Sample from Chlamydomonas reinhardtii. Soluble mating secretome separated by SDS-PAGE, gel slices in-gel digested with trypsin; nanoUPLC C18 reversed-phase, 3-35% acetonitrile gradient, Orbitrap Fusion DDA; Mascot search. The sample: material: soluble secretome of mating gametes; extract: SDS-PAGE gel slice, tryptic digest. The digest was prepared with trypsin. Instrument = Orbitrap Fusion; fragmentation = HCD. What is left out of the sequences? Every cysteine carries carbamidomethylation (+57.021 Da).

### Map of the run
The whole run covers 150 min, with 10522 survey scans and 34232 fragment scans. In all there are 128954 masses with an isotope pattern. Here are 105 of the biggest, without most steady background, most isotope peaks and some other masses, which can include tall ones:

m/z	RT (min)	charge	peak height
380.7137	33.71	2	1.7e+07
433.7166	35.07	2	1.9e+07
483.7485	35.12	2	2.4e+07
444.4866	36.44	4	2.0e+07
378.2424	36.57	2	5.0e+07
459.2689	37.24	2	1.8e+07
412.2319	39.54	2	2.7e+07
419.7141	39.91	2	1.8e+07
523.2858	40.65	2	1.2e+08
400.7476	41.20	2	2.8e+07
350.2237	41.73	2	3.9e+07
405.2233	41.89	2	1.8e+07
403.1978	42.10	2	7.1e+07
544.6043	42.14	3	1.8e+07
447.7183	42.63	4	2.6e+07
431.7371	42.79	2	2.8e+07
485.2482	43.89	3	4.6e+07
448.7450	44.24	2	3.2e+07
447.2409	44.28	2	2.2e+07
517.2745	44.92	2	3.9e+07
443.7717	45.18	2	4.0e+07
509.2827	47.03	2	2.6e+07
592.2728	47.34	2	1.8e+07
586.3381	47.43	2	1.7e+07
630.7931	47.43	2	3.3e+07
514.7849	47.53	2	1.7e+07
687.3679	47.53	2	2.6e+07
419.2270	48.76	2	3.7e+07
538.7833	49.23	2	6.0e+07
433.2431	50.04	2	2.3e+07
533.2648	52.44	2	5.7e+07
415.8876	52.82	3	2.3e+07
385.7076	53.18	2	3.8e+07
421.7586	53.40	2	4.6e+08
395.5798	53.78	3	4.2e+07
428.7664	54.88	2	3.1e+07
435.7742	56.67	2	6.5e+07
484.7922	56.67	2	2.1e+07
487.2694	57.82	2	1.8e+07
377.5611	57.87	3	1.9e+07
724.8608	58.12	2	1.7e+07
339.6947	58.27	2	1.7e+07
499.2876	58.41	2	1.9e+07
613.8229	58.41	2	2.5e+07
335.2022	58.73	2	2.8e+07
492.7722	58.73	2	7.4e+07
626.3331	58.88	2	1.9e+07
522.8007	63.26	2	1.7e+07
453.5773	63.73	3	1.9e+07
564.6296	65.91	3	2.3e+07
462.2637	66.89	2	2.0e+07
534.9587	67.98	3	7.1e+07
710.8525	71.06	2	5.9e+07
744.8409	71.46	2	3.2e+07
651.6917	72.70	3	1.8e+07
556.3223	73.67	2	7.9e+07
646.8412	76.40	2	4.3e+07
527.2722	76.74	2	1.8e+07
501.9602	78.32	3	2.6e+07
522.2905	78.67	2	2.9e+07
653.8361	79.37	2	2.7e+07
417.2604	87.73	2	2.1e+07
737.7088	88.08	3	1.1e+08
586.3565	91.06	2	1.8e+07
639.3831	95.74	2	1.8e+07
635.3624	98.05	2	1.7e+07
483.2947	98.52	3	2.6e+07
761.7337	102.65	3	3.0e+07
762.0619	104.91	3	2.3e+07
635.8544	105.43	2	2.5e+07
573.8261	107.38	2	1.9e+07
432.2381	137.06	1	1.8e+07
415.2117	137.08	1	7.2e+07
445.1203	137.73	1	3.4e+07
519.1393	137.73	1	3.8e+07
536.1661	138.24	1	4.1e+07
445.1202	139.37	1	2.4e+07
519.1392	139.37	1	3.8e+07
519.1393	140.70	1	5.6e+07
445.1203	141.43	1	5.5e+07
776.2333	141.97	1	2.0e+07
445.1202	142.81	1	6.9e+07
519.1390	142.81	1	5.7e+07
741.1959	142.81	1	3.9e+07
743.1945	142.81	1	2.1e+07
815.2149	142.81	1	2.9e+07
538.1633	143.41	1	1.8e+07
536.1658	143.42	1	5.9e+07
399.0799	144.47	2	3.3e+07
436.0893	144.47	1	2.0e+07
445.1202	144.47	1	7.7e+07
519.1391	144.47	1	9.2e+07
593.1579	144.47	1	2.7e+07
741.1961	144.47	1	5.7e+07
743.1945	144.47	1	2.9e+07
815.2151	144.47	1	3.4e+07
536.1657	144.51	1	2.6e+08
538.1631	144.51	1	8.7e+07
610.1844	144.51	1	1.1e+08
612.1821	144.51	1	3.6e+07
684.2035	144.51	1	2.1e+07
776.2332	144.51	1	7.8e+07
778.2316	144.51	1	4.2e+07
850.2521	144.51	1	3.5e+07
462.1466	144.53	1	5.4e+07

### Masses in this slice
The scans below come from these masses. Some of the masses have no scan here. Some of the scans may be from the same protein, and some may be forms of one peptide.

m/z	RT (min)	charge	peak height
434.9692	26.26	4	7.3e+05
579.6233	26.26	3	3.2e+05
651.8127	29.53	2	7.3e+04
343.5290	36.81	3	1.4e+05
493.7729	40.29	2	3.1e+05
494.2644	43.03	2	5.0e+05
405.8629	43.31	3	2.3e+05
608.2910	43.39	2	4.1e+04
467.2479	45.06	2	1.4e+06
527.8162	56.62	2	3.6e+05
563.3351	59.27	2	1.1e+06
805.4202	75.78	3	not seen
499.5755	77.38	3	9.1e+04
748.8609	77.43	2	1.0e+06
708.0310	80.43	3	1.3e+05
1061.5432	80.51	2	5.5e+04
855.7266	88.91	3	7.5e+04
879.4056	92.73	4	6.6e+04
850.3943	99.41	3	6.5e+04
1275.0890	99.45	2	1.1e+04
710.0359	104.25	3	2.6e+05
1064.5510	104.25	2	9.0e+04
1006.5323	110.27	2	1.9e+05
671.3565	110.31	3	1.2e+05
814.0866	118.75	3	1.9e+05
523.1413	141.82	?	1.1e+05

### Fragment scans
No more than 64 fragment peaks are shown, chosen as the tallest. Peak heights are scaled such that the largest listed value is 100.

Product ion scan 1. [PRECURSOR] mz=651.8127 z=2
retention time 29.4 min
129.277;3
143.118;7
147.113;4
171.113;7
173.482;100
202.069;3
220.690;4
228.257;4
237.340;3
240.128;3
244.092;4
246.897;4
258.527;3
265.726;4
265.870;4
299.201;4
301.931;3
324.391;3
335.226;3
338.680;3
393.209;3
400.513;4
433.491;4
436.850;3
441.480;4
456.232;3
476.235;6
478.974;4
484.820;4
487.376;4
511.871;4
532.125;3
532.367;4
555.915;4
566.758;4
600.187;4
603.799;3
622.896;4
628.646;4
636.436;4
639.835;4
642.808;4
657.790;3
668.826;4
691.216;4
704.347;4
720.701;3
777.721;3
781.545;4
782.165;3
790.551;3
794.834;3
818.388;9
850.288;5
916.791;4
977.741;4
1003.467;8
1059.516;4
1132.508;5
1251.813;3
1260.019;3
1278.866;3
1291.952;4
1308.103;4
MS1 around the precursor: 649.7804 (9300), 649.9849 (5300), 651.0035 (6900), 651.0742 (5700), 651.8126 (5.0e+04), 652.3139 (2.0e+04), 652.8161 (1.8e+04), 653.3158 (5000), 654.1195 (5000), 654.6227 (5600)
Explained peaks: [(143.12, "a2"), (147.11, "y1"), (171.11, "b2"), (476.24, "y4"), (566.76, "y10^2"), (642.81, "precursor-H2O^2"), (704.35, "y6"), (818.39, "y7"), (1003.47, "y9"), (1132.51, "y10")]
Match: VAENANEVEEAK
How sure: confident, 99%
Other possibilities: n/a
Source protein: Dihydrolipoamide acetyltransferase component of pyruvate dehydrogenase complex (CHLRE_03g158900v5, A0A2K3DW88)

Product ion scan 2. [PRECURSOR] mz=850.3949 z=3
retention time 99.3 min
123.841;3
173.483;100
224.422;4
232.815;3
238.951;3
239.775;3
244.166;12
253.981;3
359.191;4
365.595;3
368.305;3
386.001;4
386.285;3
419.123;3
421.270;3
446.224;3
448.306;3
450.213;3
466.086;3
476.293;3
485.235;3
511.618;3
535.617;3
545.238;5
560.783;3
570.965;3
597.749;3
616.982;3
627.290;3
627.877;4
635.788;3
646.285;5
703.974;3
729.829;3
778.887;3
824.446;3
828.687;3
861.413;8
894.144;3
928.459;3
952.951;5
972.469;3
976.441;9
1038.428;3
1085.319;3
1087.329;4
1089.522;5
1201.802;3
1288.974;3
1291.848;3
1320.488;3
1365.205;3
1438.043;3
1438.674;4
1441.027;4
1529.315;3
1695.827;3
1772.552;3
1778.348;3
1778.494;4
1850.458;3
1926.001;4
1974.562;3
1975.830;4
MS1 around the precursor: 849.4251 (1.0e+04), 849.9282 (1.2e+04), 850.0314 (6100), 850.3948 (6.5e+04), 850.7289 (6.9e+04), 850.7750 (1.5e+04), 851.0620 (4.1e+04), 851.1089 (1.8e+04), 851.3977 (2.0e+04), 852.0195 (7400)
Explained peaks: [(244.17, "y2"), (359.19, "y3"), (446.22, "y4"), (545.24, "b5"), (646.29, "b6"), (861.41, "y8"), (976.44, "y9"), (1089.52, "y10")]
Match: LDQGMTPSQASCALLDACLASDPK
How sure: fairly confident, 90%
Other possibilities: n/a
Source protein: protein-serine/threonine phosphatase (CHLRE_09g410600v5, A8J4N7)

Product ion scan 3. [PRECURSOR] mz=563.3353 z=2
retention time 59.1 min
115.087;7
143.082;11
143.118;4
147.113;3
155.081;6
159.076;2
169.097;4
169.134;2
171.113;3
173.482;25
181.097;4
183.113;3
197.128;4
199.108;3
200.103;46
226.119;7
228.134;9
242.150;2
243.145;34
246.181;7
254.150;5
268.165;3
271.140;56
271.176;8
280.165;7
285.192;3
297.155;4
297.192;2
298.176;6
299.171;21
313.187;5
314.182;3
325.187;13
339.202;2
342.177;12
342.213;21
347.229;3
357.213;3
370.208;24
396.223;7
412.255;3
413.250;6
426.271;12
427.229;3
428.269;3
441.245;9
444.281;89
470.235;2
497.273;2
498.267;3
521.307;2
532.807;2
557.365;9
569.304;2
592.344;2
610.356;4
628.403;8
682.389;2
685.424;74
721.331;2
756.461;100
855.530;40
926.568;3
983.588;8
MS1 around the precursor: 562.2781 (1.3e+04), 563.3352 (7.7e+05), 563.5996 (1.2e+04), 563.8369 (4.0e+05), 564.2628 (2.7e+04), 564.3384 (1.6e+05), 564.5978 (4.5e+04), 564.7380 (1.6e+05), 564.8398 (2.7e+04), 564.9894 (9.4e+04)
Explained peaks: [(115.09, "a2"), (143.08, "b2"), (143.12, "AV-CO internal"), (147.11, "y1"), (171.11, "AV internal"), (181.10, "PT-H2O internal"), (199.11, "PT internal"), (200.10, "b3"), (228.13, "GAV internal"), (242.15, "AVA internal"), (243.15, "a4"), (246.18, "y2"), (271.14, "b4"), (280.17, "PTV-H2O internal"), (298.18, "PTV internal"), (299.17, "AGAV internal"), (313.19, "AGAI internal"), (339.20, "GAIP internal"), (342.21, "a5"), (347.23, "y3"), (370.21, "b5"), (413.25, "a6"), (426.27, "y4-H2O"), (428.27, "y9^2"), (441.25, "b6"), (444.28, "y4"), (498.27, "b7"), (557.37, "y5"), (569.30, "b8"), (628.40, "y6"), (682.39, "b9"), (685.42, "y7"), (756.46, "y8"), (855.53, "y9"), (926.57, "y10"), (983.59, "y11")]
Match: AAGAVAGAIPTVK
How sure: confident, 99%
Other possibilities: n/a
Source protein: Uncharacterized protein (CHLRE_01g061077v5, A8JCS8)

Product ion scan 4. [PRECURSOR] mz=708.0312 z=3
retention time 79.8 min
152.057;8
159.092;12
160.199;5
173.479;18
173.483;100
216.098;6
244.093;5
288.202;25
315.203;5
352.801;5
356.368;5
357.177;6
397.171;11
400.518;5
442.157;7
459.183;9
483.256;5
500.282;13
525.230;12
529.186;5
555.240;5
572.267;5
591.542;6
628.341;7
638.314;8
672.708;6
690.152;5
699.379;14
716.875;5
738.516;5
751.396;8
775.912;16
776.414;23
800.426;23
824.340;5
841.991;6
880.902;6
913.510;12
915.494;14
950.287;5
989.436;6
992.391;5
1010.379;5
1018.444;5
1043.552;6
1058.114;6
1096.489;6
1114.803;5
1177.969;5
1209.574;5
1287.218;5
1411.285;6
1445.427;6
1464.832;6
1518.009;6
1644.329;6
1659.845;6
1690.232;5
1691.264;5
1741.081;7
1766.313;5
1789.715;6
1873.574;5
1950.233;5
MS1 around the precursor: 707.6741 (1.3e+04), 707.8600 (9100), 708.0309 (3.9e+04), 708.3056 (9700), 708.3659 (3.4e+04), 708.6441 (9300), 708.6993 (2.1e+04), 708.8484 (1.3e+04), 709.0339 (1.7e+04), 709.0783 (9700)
Explained peaks: [(216.10, "b2"), (288.20, "y2"), (357.18, "NEL internal"), (397.17, "PPSD internal"), (442.16, "b4-NH3"), (459.18, "b4"), (483.26, "y4-NH3"), (500.28, "y4"), (525.23, "PPSDQ internal"), (555.24, "b5-NH3"), (572.27, "b5"), (628.34, "y5"), (638.31, "PPSDQI internal"), (699.38, "y6"), (775.91, "y14^2"), (776.41, "y14^2 isotope"), (800.43, "y7"), (913.51, "y8"), (1096.49, "b10"), (1209.57, "b11")]
Match: TNNELPPSDQIITAQPDIR
How sure: confident, 99%
Other possibilities: n/a
Source protein: protein-serine/threonine phosphatase (CHLRE_09g410600v5, A8J4N7)

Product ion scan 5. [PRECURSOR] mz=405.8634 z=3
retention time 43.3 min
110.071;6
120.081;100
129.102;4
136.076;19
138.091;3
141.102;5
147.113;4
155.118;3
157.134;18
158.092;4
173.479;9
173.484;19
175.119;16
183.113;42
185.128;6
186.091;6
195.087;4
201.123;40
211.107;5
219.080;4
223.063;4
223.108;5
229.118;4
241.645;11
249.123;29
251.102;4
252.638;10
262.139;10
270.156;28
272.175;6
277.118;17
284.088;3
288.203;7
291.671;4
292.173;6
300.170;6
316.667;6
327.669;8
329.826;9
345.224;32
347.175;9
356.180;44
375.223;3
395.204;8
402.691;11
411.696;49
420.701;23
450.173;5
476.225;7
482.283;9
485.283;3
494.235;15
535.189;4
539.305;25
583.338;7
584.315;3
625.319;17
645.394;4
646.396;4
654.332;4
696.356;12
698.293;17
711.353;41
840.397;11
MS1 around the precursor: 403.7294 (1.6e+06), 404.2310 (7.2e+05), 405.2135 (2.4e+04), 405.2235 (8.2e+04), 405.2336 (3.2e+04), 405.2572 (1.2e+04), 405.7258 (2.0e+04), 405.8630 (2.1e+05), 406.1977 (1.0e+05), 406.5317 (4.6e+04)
Explained peaks: [(110.07, "immonium H"), (120.08, "immonium F"), (158.09, "y1-NH3"), (175.12, "y1"), (195.09, "GH internal"), (201.12, "a2"), (211.11, "b2-H2O"), (229.12, "b2"), (241.65, "y4^2"), (249.12, "FE-CO internal"), (270.16, "y5^2"), (277.12, "FE internal"), (288.20, "y2"), (327.67, "y6^2"), (329.83, "y9^3"), (345.22, "y3"), (347.18, "y7-H2O^2"), (356.18, "y7^2"), (411.70, "y8-H2O^2"), (420.70, "y8^2"), (482.28, "y4"), (494.24, "y9^2"), (539.31, "y5"), (654.33, "y6"), (711.35, "y7"), (840.40, "y8")]
Match: EVFEGDGHGLR
How sure: confident, 99%
Other possibilities: n/a
Source protein: protein-serine/threonine phosphatase (CHLRE_09g410600v5, A8J4N7)

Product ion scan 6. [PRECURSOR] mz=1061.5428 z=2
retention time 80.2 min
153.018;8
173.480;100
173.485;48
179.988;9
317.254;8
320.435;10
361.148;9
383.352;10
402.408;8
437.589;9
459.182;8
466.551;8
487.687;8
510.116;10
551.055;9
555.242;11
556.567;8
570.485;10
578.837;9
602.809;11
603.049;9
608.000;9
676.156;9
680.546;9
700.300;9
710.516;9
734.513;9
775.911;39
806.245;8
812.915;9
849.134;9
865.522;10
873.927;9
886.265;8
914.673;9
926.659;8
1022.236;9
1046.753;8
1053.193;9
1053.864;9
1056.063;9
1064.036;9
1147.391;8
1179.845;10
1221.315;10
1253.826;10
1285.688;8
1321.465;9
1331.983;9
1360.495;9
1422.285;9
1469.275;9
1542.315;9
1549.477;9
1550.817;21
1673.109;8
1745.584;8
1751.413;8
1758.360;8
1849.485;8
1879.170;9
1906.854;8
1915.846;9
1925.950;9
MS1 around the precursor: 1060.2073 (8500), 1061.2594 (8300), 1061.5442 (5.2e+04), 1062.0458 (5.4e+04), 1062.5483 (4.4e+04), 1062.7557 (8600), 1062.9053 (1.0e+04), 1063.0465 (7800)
Explained peaks: [(459.18, "b4"), (555.24, "b5-NH3"), (775.91, "y14^2"), (1550.82, "y14")]
Match: TNNELPPSDQIITAQPDIR
How sure: tentative, 60%
Other possibilities: n/a
Source protein: protein-serine/threonine phosphatase (CHLRE_09g410600v5, A8J4N7), if the peptide is right

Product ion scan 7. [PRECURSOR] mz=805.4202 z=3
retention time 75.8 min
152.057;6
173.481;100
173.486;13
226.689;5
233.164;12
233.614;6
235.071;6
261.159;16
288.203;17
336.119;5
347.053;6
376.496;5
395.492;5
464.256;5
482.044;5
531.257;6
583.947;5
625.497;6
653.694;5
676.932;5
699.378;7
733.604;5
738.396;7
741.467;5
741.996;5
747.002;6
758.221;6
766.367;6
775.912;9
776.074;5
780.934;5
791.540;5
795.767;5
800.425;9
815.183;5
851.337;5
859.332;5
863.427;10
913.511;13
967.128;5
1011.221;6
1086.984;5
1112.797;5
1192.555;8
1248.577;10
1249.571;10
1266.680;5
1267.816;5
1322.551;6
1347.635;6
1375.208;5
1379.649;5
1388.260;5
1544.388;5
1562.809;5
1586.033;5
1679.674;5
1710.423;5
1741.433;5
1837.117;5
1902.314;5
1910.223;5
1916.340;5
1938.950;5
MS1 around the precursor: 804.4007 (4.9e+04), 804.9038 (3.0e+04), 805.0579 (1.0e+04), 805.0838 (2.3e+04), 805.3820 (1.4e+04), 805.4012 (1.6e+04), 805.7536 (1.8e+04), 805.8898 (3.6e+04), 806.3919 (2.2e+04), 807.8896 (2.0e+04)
Explained peaks: [(288.20, "y2"), (699.38, "y6"), (775.91, "y14^2"), (800.43, "y7"), (863.43, "b7"), (913.51, "y8")]
Match: YKTNNELPPSDQIITAQPDIR isolated at M+1
How sure: fairly confident, 90%
Other possibilities: n/a
Source protein: protein-serine/threonine phosphatase (CHLRE_09g410600v5, A8J4N7)

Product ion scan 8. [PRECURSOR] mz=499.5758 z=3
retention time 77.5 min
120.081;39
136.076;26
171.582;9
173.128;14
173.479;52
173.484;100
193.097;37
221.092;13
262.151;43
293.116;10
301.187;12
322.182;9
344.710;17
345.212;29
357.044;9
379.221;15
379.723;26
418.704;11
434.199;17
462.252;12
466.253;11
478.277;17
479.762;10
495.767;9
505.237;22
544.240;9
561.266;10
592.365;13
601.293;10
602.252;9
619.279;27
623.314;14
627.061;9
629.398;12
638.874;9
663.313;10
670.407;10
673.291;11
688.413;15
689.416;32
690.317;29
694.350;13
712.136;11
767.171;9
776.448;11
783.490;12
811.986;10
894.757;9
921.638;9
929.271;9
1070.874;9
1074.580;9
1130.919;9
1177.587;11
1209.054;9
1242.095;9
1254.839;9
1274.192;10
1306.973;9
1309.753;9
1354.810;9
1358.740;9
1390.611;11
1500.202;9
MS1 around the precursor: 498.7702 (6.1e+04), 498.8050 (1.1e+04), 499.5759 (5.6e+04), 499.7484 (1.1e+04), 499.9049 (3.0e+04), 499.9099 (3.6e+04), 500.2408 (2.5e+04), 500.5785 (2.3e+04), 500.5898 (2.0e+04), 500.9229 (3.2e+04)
Explained peaks: [(120.08, "immonium F"), (262.15, "y2"), (434.20, "y4"), (505.24, "y5"), (544.24, "b5-NH3"), (561.27, "b5"), (602.25, "y6-NH3"), (619.28, "y6"), (673.29, "y7-NH3"), (690.32, "y7")]
Match: FGNELFVANAGDSR
How sure: fairly confident, 90%
Other possibilities: n/a
Source protein: protein-serine/threonine phosphatase (CHLRE_09g410600v5, A8J4N7)

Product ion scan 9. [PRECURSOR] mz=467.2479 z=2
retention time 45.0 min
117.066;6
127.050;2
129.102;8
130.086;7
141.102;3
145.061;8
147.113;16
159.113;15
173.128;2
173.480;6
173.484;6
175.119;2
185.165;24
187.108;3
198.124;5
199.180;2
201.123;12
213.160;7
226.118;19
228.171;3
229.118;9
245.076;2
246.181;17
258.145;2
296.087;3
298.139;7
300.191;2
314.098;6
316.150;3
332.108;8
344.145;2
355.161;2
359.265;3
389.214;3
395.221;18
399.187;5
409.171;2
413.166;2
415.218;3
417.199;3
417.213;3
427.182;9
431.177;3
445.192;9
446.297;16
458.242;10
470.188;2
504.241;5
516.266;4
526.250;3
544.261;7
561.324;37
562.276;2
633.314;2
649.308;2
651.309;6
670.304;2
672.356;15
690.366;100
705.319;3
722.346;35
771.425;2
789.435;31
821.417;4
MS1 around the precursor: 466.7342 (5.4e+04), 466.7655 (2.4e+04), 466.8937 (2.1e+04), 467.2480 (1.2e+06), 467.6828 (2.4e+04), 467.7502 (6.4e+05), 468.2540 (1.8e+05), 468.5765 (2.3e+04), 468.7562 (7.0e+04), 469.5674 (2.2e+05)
Explained peaks: [(117.07, "a2"), (127.05, "b2-H2O"), (129.10, "y1-H2O"), (130.09, "y1-NH3"), (145.06, "b2"), (147.11, "y1"), (159.11, "SV-CO internal"), (173.13, "SL-CO internal"), (187.11, "SV internal"), (201.12, "SL internal"), (226.12, "b3-H2O"), (228.17, "y2-H2O"), (229.12, "VE internal"), (245.08, "ED internal"), (246.18, "y2"), (298.14, "SVE-H2O internal"), (300.19, "SLV internal"), (314.10, "EDS-H2O internal"), (316.15, "SVE internal"), (332.11, "EDS internal"), (344.15, "VED internal"), (355.16, "b4-H2O"), (359.27, "y3"), (395.22, "y7^2"), (415.22, "DSLV internal"), (431.18, "SVED internal"), (445.19, "EDSL internal"), (446.30, "y4"), (458.24, "precursor-H2O^2"), (470.19, "b5-H2O"), (561.32, "y5"), (670.30, "b7-H2O"), (672.36, "y6-H2O"), (690.37, "y6"), (771.43, "y7-H2O"), (789.44, "y7")]
Match: GSVEDSLVK
How sure: confident, 99%
Other possibilities: n/a
Source protein: protein-serine/threonine phosphatase (CHLRE_09g410600v5, A8J4N7)
Apparently also in the isolation window: LVAFDNQK (2+), giving b2 213.16, y3 389.21, y4 504.24, y5 651.31, y6 722.35, y7 821.42

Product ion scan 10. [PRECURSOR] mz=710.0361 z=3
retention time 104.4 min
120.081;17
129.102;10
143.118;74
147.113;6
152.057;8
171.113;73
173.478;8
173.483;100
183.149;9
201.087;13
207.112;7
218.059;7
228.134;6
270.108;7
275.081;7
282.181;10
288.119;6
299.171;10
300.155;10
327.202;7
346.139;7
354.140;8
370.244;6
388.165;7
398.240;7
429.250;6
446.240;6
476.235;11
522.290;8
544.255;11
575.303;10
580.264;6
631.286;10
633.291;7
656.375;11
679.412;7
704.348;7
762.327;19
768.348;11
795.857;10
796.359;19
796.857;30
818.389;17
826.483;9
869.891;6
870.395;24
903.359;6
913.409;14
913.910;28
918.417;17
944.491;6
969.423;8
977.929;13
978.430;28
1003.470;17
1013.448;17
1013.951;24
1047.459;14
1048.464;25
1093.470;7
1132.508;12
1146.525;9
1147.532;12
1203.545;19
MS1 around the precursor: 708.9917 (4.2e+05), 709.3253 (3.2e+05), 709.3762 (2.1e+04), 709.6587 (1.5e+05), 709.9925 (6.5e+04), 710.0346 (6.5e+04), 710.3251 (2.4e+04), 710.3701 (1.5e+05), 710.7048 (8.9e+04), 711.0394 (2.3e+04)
Relative to scan 1, the neutral mass is about 825.48 Da heavier. The peaks in common include scan 1's y1, y4, y6, y7, y9 and y10.
Explained peaks: [(120.08, "immonium F"), (129.10, "y1-H2O"), (143.12, "a2"), (147.11, "y1"), (171.11, "b2"), (228.13, "VGA internal"), (282.18, "API internal"), (327.20, "b4"), (370.24, "a5"), (398.24, "b5"), (429.25, "PIAF internal"), (476.24, "y4"), (575.30, "y5"), (679.41, "b8"), (704.35, "y6"), (818.39, "y7"), (826.48, "b9"), (1003.47, "y9"), (1132.51, "y10"), (1203.55, "y11")]
Match: AVVGAPIAFVAENANEVEEAK
How sure: confident, 99%
Other possibilities: n/a
Source protein: Dihydrolipoamide acetyltransferase component of pyruvate dehydrogenase complex (CHLRE_03g158900v5, A0A2K3DW88)
Apparently also in the isolation window: VAESFGCNLVEGVMSHEMK (3+), giving b3 300.16, y4 544.26, y5 631.29, y6 762.33, y8 918.42, b9 978.43, y9 1047.46, y10 1146.53

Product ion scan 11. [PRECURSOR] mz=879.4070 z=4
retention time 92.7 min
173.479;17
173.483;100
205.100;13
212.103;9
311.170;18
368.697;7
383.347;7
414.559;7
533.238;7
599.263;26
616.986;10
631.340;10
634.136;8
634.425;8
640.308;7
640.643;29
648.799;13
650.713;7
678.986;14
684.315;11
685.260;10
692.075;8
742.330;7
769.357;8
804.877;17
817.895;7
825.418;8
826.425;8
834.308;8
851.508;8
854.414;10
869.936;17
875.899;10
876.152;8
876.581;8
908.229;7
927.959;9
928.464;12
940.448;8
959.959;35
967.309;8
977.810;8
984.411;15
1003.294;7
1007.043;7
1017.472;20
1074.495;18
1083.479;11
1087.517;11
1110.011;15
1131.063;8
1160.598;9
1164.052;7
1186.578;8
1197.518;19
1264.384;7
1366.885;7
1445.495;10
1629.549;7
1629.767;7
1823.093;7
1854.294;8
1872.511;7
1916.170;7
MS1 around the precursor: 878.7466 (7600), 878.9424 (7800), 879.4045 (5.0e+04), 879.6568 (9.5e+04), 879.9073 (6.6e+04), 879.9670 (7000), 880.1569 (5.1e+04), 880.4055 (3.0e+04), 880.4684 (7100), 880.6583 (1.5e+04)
Explained peaks: [(205.10, "a2"), (311.17, "PNV internal"), (533.24, "b10-H2O^2"), (599.26, "b11^2"), (631.34, "y7"), (640.31, "y19^3"), (648.80, "b12^2"), (684.32, "b13^2"), (685.26, "b6"), (769.36, "y15^2"), (804.88, "y16^2"), (825.42, "y9"), (826.43, "y9 isotope"), (854.41, "y17^2"), (927.96, "y19-CH4SO^2"), (928.46, "y19-CH4SO^2 isotope"), (940.45, "y10"), (959.96, "y19^2"), (984.41, "b9"), (1017.47, "y20^2"), (1074.50, "y21^2"), (1083.48, "b10"), (1087.52, "y11"), (1110.01, "y22^2"), (1186.58, "y12"), (1197.52, "b11")]
Match: TMEDAHVAEVNVANDPNVAM(ox)FGVFDGHGGAEVAK
How sure: fairly confident, 90%
Other possibilities: n/a
Source protein: protein-serine/threonine phosphatase (CHLRE_09g410600v5, A8J4N7)

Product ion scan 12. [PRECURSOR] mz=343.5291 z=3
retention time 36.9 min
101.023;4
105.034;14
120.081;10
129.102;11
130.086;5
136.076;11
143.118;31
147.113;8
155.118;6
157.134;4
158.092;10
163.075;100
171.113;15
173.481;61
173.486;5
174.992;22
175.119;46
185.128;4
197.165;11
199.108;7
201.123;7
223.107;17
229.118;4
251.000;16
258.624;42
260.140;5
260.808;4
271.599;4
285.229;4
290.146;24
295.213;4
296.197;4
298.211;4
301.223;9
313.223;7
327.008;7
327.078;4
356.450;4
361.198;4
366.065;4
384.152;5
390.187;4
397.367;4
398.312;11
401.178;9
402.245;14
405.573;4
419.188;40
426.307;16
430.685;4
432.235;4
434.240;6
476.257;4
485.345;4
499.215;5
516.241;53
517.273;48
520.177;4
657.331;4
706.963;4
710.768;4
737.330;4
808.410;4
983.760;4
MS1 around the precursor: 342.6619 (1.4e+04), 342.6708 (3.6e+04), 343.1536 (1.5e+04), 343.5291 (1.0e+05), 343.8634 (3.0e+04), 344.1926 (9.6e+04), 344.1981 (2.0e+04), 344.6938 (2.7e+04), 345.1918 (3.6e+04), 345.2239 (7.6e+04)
Explained peaks: [(158.09, "y1-NH3"), (175.12, "y1"), (258.62, "y4^2"), (285.23, "a3"), (290.15, "y2"), (295.21, "b3-H2O"), (296.20, "b3-NH3"), (298.21, "IAL internal"), (313.22, "b3"), (398.31, "a4"), (401.18, "y3-H2O"), (419.19, "y3"), (426.31, "b4"), (499.22, "y4-NH3"), (516.24, "y4")]
Match: KIALSPEDR
How sure: confident, 99%
Other possibilities: n/a
Source protein: protein-serine/threonine phosphatase (CHLRE_09g410600v5, A8J4N7)

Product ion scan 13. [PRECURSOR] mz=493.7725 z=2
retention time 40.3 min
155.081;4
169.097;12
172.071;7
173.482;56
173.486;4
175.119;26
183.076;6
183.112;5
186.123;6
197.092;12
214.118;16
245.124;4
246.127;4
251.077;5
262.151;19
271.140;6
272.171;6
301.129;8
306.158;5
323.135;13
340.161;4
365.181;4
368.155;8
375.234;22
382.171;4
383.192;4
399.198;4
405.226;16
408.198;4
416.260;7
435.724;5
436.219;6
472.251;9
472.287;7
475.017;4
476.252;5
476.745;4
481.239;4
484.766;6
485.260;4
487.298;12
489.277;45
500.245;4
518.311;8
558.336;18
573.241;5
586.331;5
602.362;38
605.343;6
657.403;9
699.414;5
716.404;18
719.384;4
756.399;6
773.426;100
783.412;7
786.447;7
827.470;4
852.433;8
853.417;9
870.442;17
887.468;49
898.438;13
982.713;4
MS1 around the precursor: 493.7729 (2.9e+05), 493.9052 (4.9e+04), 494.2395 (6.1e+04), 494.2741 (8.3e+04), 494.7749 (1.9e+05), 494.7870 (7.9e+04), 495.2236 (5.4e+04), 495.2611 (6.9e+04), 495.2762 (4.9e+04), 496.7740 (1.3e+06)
Explained peaks: [(172.07, "NG internal"), (175.12, "y1"), (186.12, "a2"), (197.09, "b2-NH3"), (214.12, "b2"), (245.12, "y2-NH3"), (262.15, "y2"), (271.14, "b3"), (368.16, "b4-NH3"), (375.23, "y3"), (399.20, "NGNL internal"), (435.72, "y8-NH3^2"), (472.25, "y4-NH3"), (481.24, "b5-NH3"), (484.77, "precursor-H2O^2"), (485.26, "precursor-NH3^2"), (489.28, "y4"), (602.36, "y5"), (716.40, "y6"), (756.40, "y7-NH3"), (773.43, "y7"), (870.44, "y8-NH3"), (887.47, "y8")]
Match: VNGNLNLSR
How sure: confident, 99%
Other possibilities: n/a
Source protein: protein-serine/threonine phosphatase (CHLRE_09g410600v5, A8J4N7)

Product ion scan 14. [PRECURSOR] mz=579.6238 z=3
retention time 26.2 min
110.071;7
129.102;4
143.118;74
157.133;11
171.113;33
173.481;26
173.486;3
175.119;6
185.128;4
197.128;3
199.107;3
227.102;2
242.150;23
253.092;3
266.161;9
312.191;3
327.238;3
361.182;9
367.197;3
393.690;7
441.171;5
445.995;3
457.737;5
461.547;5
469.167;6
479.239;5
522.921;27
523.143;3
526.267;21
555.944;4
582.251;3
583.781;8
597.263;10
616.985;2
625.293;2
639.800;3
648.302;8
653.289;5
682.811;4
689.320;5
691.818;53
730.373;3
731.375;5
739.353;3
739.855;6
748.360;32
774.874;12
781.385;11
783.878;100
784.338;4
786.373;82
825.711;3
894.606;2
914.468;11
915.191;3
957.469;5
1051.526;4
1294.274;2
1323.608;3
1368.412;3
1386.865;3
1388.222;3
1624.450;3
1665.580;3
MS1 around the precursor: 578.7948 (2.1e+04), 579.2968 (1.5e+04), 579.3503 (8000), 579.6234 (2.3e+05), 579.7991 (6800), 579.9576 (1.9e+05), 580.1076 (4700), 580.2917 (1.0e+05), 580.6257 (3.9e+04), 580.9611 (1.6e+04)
Explained peaks: [(110.07, "immonium H"), (143.12, "a2"), (157.13, "AL-CO internal"), (171.11, "b2"), (175.12, "y1"), (185.13, "AL internal"), (242.15, "b3"), (253.09, "DH internal"), (266.16, "HK internal"), (361.18, "y3"), (393.69, "y7^2"), (457.74, "y8^2"), (469.17, "SEDH internal"), (522.92, "y14^3"), (526.27, "y9^2"), (555.94, "y15^3"), (583.78, "y10^2"), (648.30, "y11^2"), (682.81, "y12-H2O^2"), (689.32, "y6"), (691.82, "y12^2"), (739.35, "y13-H2O^2"), (739.86, "y13-H2O^2 isotope"), (748.36, "y13^2"), (774.87, "y14-H2O^2"), (783.88, "y14^2"), (786.37, "y7"), (914.47, "y8"), (1051.53, "y9")]
Match: AVALSEDHKPAQEGER
How sure: confident, 99%
Other possibilities: n/a
Source protein: protein-serine/threonine phosphatase (CHLRE_09g410600v5, A8J4N7)

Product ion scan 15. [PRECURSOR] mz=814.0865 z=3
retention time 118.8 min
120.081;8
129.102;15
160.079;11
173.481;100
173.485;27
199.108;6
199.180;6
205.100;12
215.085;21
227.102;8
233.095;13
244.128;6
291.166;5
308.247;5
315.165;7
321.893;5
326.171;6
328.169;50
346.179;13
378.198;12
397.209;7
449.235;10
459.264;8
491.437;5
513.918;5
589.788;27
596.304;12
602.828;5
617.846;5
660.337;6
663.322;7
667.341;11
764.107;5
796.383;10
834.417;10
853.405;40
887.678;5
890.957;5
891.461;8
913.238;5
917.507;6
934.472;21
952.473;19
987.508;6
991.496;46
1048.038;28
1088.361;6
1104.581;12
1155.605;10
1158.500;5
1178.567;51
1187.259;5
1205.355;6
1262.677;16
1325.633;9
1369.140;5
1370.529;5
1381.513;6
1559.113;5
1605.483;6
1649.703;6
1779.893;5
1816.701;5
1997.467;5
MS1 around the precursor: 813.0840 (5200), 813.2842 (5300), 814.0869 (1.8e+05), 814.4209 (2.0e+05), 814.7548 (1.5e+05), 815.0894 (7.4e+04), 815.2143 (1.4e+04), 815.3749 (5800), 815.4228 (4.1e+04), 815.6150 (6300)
Explained peaks: [(120.08, "immonium F"), (129.10, "y1-H2O"), (199.11, "PE-CO internal"), (205.10, "a2"), (215.09, "b2-H2O"), (227.10, "PE internal"), (233.10, "b2"), (244.13, "DK internal"), (291.17, "y3"), (315.17, "LNS internal"), (326.17, "PEV internal"), (328.17, "b3-H2O"), (346.18, "b3"), (378.20, "y4"), (449.24, "y5"), (459.26, "b4"), (589.79, "y12^2"), (596.30, "y6"), (660.34, "b6"), (663.32, "y13^2"), (667.34, "y7"), (796.38, "y8"), (834.42, "y16^2"), (853.41, "y9"), (890.96, "y17^2"), (891.46, "y17^2 isotope"), (934.47, "y18^2"), (952.47, "y10"), (987.51, "b9"), (991.50, "y19^2"), (1048.04, "y20^2"), (1104.58, "y21^2"), (1178.57, "y12"), (1262.68, "b11"), (1325.63, "y13")]
Match: MTILNSLVDKFPEVGEAFASGSK
How sure: confident, 99%
Other possibilities: n/a
Source protein: Uncharacterized protein (CHLRE_01g061077v5, A8JCS8)

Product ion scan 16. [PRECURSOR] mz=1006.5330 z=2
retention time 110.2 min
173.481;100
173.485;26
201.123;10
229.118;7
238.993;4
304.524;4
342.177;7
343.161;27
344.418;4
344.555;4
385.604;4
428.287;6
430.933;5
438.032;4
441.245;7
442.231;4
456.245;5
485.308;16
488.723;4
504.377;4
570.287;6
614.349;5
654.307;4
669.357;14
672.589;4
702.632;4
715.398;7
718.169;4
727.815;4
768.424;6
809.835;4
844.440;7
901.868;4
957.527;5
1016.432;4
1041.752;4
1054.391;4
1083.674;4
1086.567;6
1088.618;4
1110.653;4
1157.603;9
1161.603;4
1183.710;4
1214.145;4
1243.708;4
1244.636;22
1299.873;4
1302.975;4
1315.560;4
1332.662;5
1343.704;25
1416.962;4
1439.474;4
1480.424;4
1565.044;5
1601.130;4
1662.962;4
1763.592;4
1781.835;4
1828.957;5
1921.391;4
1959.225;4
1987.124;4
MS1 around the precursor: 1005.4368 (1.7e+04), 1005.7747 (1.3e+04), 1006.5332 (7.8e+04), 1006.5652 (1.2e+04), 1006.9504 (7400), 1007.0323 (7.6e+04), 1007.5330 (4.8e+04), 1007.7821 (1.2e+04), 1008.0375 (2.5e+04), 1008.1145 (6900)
Explained peaks: [(201.12, "a2"), (229.12, "b2"), (342.18, "NLN internal"), (343.16, "b3"), (428.29, "y4"), (441.25, "NLNV internal"), (456.25, "b4"), (485.31, "y5"), (570.29, "b5"), (614.35, "y6"), (669.36, "b6"), (715.40, "y7"), (768.42, "b7"), (844.44, "y8"), (957.53, "y9"), (1086.57, "y10"), (1157.60, "y11"), (1244.64, "y12"), (1343.70, "y13")]
Match: DINLNVVSAEIETEGPLAK
How sure: confident, 99%
Other possibilities: n/a
Source protein: Uncharacterized protein (CHLRE_01g061077v5, A8JCS8)

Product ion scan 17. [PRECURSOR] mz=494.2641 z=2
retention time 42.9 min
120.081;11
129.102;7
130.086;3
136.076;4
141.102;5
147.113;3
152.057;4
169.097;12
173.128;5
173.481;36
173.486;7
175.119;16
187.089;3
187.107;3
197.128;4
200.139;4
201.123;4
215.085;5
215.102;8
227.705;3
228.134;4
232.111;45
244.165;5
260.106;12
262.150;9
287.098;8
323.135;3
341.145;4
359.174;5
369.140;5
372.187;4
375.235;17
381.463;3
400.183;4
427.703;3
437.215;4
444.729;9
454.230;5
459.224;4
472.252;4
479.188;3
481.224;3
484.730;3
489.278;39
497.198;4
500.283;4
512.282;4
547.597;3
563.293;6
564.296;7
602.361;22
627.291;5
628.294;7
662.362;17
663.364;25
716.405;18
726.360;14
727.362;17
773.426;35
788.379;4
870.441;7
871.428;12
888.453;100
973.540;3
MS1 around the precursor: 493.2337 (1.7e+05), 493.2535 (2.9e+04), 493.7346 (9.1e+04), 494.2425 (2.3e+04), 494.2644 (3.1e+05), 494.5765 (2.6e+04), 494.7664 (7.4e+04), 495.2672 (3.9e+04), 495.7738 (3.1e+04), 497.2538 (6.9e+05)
Relative to scan 13, the neutral mass is about 0.98 Da heavier. The peaks in common include scan 13's y1, y2, y3, y4, y5, y6 and y7. Moved by the same mass: scan 13's b2 to 215.10, y8 to 888.45.
Explained peaks: [(173.13, "LS-CO internal"), (175.12, "y1"), (187.11, "a2"), (200.14, "NL-CO internal"), (201.12, "LS internal"), (215.10, "b2"), (228.13, "NL internal"), (262.15, "y2"), (287.10, "N(deam)GN internal"), (369.14, "b4-NH3"), (375.24, "y3"), (400.18, "N(deam)GNL internal"), (444.73, "y8^2"), (472.25, "y4-NH3"), (489.28, "y4"), (602.36, "y5"), (716.41, "y6"), (773.43, "y7"), (870.44, "y8-H2O"), (871.43, "y8-NH3"), (888.45, "y8")]
Match: VN(deam)GNLNLSR
How sure: confident, 99%
Other possibilities: n/a
Source protein: protein-serine/threonine phosphatase (CHLRE_09g410600v5, A8J4N7)

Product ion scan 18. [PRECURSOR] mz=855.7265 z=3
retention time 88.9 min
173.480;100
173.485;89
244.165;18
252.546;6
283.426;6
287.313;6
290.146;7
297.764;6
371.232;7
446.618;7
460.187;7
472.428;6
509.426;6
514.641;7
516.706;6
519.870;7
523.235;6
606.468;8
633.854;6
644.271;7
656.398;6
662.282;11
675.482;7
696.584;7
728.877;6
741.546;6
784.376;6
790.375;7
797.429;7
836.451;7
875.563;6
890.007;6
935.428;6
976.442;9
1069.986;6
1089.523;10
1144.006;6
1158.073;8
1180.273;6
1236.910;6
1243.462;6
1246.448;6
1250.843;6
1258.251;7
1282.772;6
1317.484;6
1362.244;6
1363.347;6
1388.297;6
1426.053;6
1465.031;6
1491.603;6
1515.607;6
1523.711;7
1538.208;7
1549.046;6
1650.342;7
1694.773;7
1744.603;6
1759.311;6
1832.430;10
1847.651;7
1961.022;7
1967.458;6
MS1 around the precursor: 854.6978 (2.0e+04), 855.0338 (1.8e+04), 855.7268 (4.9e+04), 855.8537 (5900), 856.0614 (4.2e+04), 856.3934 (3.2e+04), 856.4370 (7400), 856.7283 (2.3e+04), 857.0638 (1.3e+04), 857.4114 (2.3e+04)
Against scan 2, the neutral mass is about 15.99 Da heavier. Shared peaks include that scan's y2, y9 and y10. Moved by the same mass: scan 2's b6 to 662.28.
Explained peaks: [(244.17, "y2"), (644.27, "b6-H2O"), (662.28, "b6"), (790.38, "y7"), (976.44, "y9"), (1089.52, "y10")]
Match: LDQGM(ox)TPSQASCALLDACLASDPK
How sure: tentative, 60%
Other possibilities: n/a
Source protein: protein-serine/threonine phosphatase (CHLRE_09g410600v5, A8J4N7), if the peptide is right

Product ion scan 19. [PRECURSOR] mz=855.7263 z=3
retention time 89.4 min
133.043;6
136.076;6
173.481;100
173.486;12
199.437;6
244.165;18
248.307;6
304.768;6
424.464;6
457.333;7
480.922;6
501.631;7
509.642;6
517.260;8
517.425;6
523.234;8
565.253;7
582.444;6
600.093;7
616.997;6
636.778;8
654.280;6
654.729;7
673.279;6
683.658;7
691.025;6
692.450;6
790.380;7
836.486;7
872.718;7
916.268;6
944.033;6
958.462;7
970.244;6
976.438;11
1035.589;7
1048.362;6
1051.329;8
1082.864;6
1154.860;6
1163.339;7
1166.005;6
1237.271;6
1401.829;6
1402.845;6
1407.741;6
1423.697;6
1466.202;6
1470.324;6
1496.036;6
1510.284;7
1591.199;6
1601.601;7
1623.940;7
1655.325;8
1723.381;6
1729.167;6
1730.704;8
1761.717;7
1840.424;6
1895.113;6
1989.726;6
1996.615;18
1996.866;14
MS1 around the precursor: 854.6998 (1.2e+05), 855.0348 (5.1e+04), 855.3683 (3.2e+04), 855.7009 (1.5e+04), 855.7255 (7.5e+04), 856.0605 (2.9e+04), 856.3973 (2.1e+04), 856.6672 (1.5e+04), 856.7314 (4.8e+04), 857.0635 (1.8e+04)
Explained peaks: [(133.04, "immonium C(cam)"), (244.17, "y2"), (517.26, "y5"), (790.38, "y7"), (976.44, "y9")]
Match: LDQGM(ox)TPSQASCALLDACLASDPK
How sure: tentative, 60%
Other possibilities: n/a
Source protein: protein-serine/threonine phosphatase (CHLRE_09g410600v5, A8J4N7), if the peptide is right

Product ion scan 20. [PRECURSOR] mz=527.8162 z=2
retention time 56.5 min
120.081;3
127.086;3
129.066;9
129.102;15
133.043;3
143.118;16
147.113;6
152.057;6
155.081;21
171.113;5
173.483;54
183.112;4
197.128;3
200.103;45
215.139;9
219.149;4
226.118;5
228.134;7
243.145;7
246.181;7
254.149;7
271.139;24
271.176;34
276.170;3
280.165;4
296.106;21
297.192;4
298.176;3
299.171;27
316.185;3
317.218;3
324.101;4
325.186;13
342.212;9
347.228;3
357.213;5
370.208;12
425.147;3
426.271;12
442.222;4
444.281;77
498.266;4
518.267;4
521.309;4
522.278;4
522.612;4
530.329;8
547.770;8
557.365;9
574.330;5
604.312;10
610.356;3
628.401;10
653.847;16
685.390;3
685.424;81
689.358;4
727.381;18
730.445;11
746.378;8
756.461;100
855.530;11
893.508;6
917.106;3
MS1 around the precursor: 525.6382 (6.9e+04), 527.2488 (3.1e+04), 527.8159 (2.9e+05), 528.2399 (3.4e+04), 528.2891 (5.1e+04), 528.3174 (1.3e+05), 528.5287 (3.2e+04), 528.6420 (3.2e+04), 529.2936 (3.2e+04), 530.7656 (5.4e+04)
Relative to scan 3, the neutral mass is about 71.04 Da lighter. Shared peaks include scan 3's y2, y3, y4, y5, y6, y7, y8 and y9. Shifted by that mass: scan 3's b3 to 129.07 (b2 here), b4 to 200.10 (b3 here), b5 to 299.17 (b4 here), b6 to 370.21 (b5 here), b8 to 498.27 (b7 here).
Explained peaks: [(129.07, "b2"), (129.10, "y1-H2O"), (143.12, "AV-CO internal"), (147.11, "y1"), (171.11, "AV internal"), (200.10, "b3"), (228.13, "GAV internal"), (246.18, "y2"), (271.18, "a4"), (280.17, "PTV-H2O internal"), (298.18, "PTV internal"), (299.17, "b4"), (342.21, "a5"), (347.23, "y3"), (370.21, "b5"), (426.27, "y4-H2O"), (444.28, "y4"), (498.27, "b7"), (557.37, "y5"), (628.40, "y6"), (685.42, "y7"), (756.46, "y8"), (855.53, "y9")]
Match: AGAVAGAIPTVK
How sure: confident, 99%
Other possibilities: n/a
Source protein: Uncharacterized protein (CHLRE_01g061077v5, A8JCS8)

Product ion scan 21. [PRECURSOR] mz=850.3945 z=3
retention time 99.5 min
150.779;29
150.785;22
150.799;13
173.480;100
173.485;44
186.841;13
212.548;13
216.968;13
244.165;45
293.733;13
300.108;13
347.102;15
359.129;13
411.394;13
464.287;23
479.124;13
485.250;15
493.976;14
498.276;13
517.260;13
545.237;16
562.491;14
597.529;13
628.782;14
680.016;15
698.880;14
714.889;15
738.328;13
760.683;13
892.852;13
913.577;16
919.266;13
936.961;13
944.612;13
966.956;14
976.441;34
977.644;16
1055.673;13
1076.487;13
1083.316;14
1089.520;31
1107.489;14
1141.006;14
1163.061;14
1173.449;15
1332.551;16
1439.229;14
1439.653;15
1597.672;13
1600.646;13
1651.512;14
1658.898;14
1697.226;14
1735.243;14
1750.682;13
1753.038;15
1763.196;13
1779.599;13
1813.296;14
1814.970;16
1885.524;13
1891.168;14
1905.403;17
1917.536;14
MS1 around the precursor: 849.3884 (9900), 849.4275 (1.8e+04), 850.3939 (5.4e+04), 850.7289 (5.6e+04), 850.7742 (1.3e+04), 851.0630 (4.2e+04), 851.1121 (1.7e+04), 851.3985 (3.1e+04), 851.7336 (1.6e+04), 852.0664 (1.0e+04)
The same precursor as scan 2 and at about the same time. Shared peaks include that scan's b5, y2, y9 and y10.
Explained peaks: [(244.17, "y2"), (517.26, "y5"), (545.24, "b5"), (976.44, "y9"), (1089.52, "y10")]
Match: LDQGMTPSQASCALLDACLASDPK
How sure: tentative, 60%
Other possibilities: n/a
Source protein: protein-serine/threonine phosphatase (CHLRE_09g410600v5, A8J4N7), if the peptide is right

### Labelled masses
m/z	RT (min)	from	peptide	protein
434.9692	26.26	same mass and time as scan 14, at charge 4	AVALSEDHKPAQEGER	protein-serine/threonine phosphatase (A8J4N7)
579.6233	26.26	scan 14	AVALSEDHKPAQEGER	protein-serine/threonine phosphatase (A8J4N7)
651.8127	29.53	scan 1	VAENANEVEEAK	Dihydrolipoamide acetyltransferase component of pyruvate dehydrogenase complex (A0A2K3DW88)
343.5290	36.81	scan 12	KIALSPEDR	protein-serine/threonine phosphatase (A8J4N7)
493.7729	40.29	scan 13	VNGNLNLSR	protein-serine/threonine phosphatase (A8J4N7)
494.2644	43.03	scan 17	VN(deam)GNLNLSR	protein-serine/threonine phosphatase (A8J4N7)
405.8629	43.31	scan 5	EVFEGDGHGLR	protein-serine/threonine phosphatase (A8J4N7)
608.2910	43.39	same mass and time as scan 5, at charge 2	EVFEGDGHGLR	protein-serine/threonine phosphatase (A8J4N7)
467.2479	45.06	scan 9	GSVEDSLVK	protein-serine/threonine phosphatase (A8J4N7)
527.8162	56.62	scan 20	AGAVAGAIPTVK	Uncharacterized protein (A8JCS8)
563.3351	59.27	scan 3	AAGAVAGAIPTVK	Uncharacterized protein (A8JCS8)
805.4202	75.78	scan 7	YKTNNELPPSDQIITAQPDIR isolated at M+1	protein-serine/threonine phosphatase (A8J4N7)
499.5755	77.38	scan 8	FGNELFVANAGDSR	protein-serine/threonine phosphatase (A8J4N7)
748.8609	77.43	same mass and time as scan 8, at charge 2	FGNELFVANAGDSR	protein-serine/threonine phosphatase (A8J4N7)
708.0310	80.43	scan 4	TNNELPPSDQIITAQPDIR	protein-serine/threonine phosphatase (A8J4N7)
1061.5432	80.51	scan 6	TNNELPPSDQIITAQPDIR (uncertain)	protein-serine/threonine phosphatase (A8J4N7), if the peptide is right
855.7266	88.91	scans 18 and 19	LDQGM(ox)TPSQASCALLDACLASDPK (uncertain)	protein-serine/threonine phosphatase (A8J4N7), if the peptide is right
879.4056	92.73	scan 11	TMEDAHVAEVNVANDPNVAM(ox)FGVFDGHGGAEVAK	protein-serine/threonine phosphatase (A8J4N7)
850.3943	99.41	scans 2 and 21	LDQGMTPSQASCALLDACLASDPK	protein-serine/threonine phosphatase (A8J4N7)
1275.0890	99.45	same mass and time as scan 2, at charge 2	LDQGMTPSQASCALLDACLASDPK	protein-serine/threonine phosphatase (A8J4N7)
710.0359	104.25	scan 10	AVVGAPIAFVAENANEVEEAK	Dihydrolipoamide acetyltransferase component of pyruvate dehydrogenase complex (A0A2K3DW88)
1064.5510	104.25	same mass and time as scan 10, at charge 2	AVVGAPIAFVAENANEVEEAK	Dihydrolipoamide acetyltransferase component of pyruvate dehydrogenase complex (A0A2K3DW88)
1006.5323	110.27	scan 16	DINLNVVSAEIETEGPLAK	Uncharacterized protein (A8JCS8)
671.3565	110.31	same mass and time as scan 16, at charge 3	DINLNVVSAEIETEGPLAK	Uncharacterized protein (A8JCS8)
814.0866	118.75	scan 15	MTILNSLVDKFPEVGEAFASGSK	Uncharacterized protein (A8JCS8)
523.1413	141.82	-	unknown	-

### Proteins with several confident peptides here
- Scans 1 and 10: 2 peptides of Dihydrolipoamide acetyltransferase component of pyruvate dehydrogenase complex (CHLRE_03g158900v5, A0A2K3DW88). These scans cover residues 99-119 of its 494 residues.
- Scans 2, 4, 5, 7, 8, 9, 11, 12, 13, 14 and 17: 10 peptides of protein-serine/threonine phosphatase (CHLRE_09g410600v5, A8J4N7). These scans cover residues 13-23, 35-68, 87-95, 189-202, 211-226, 245-253, 260-289 and 315-338 of its 361 residues. Scans 6, 18, 19 and 21 may belong here too.
- Scans 3, 15, 16 and 20: 4 peptides of Uncharacterized protein (CHLRE_01g061077v5, A8JCS8). These scans cover residues 58-70, 141-163 and 216-234 of its 273 residues.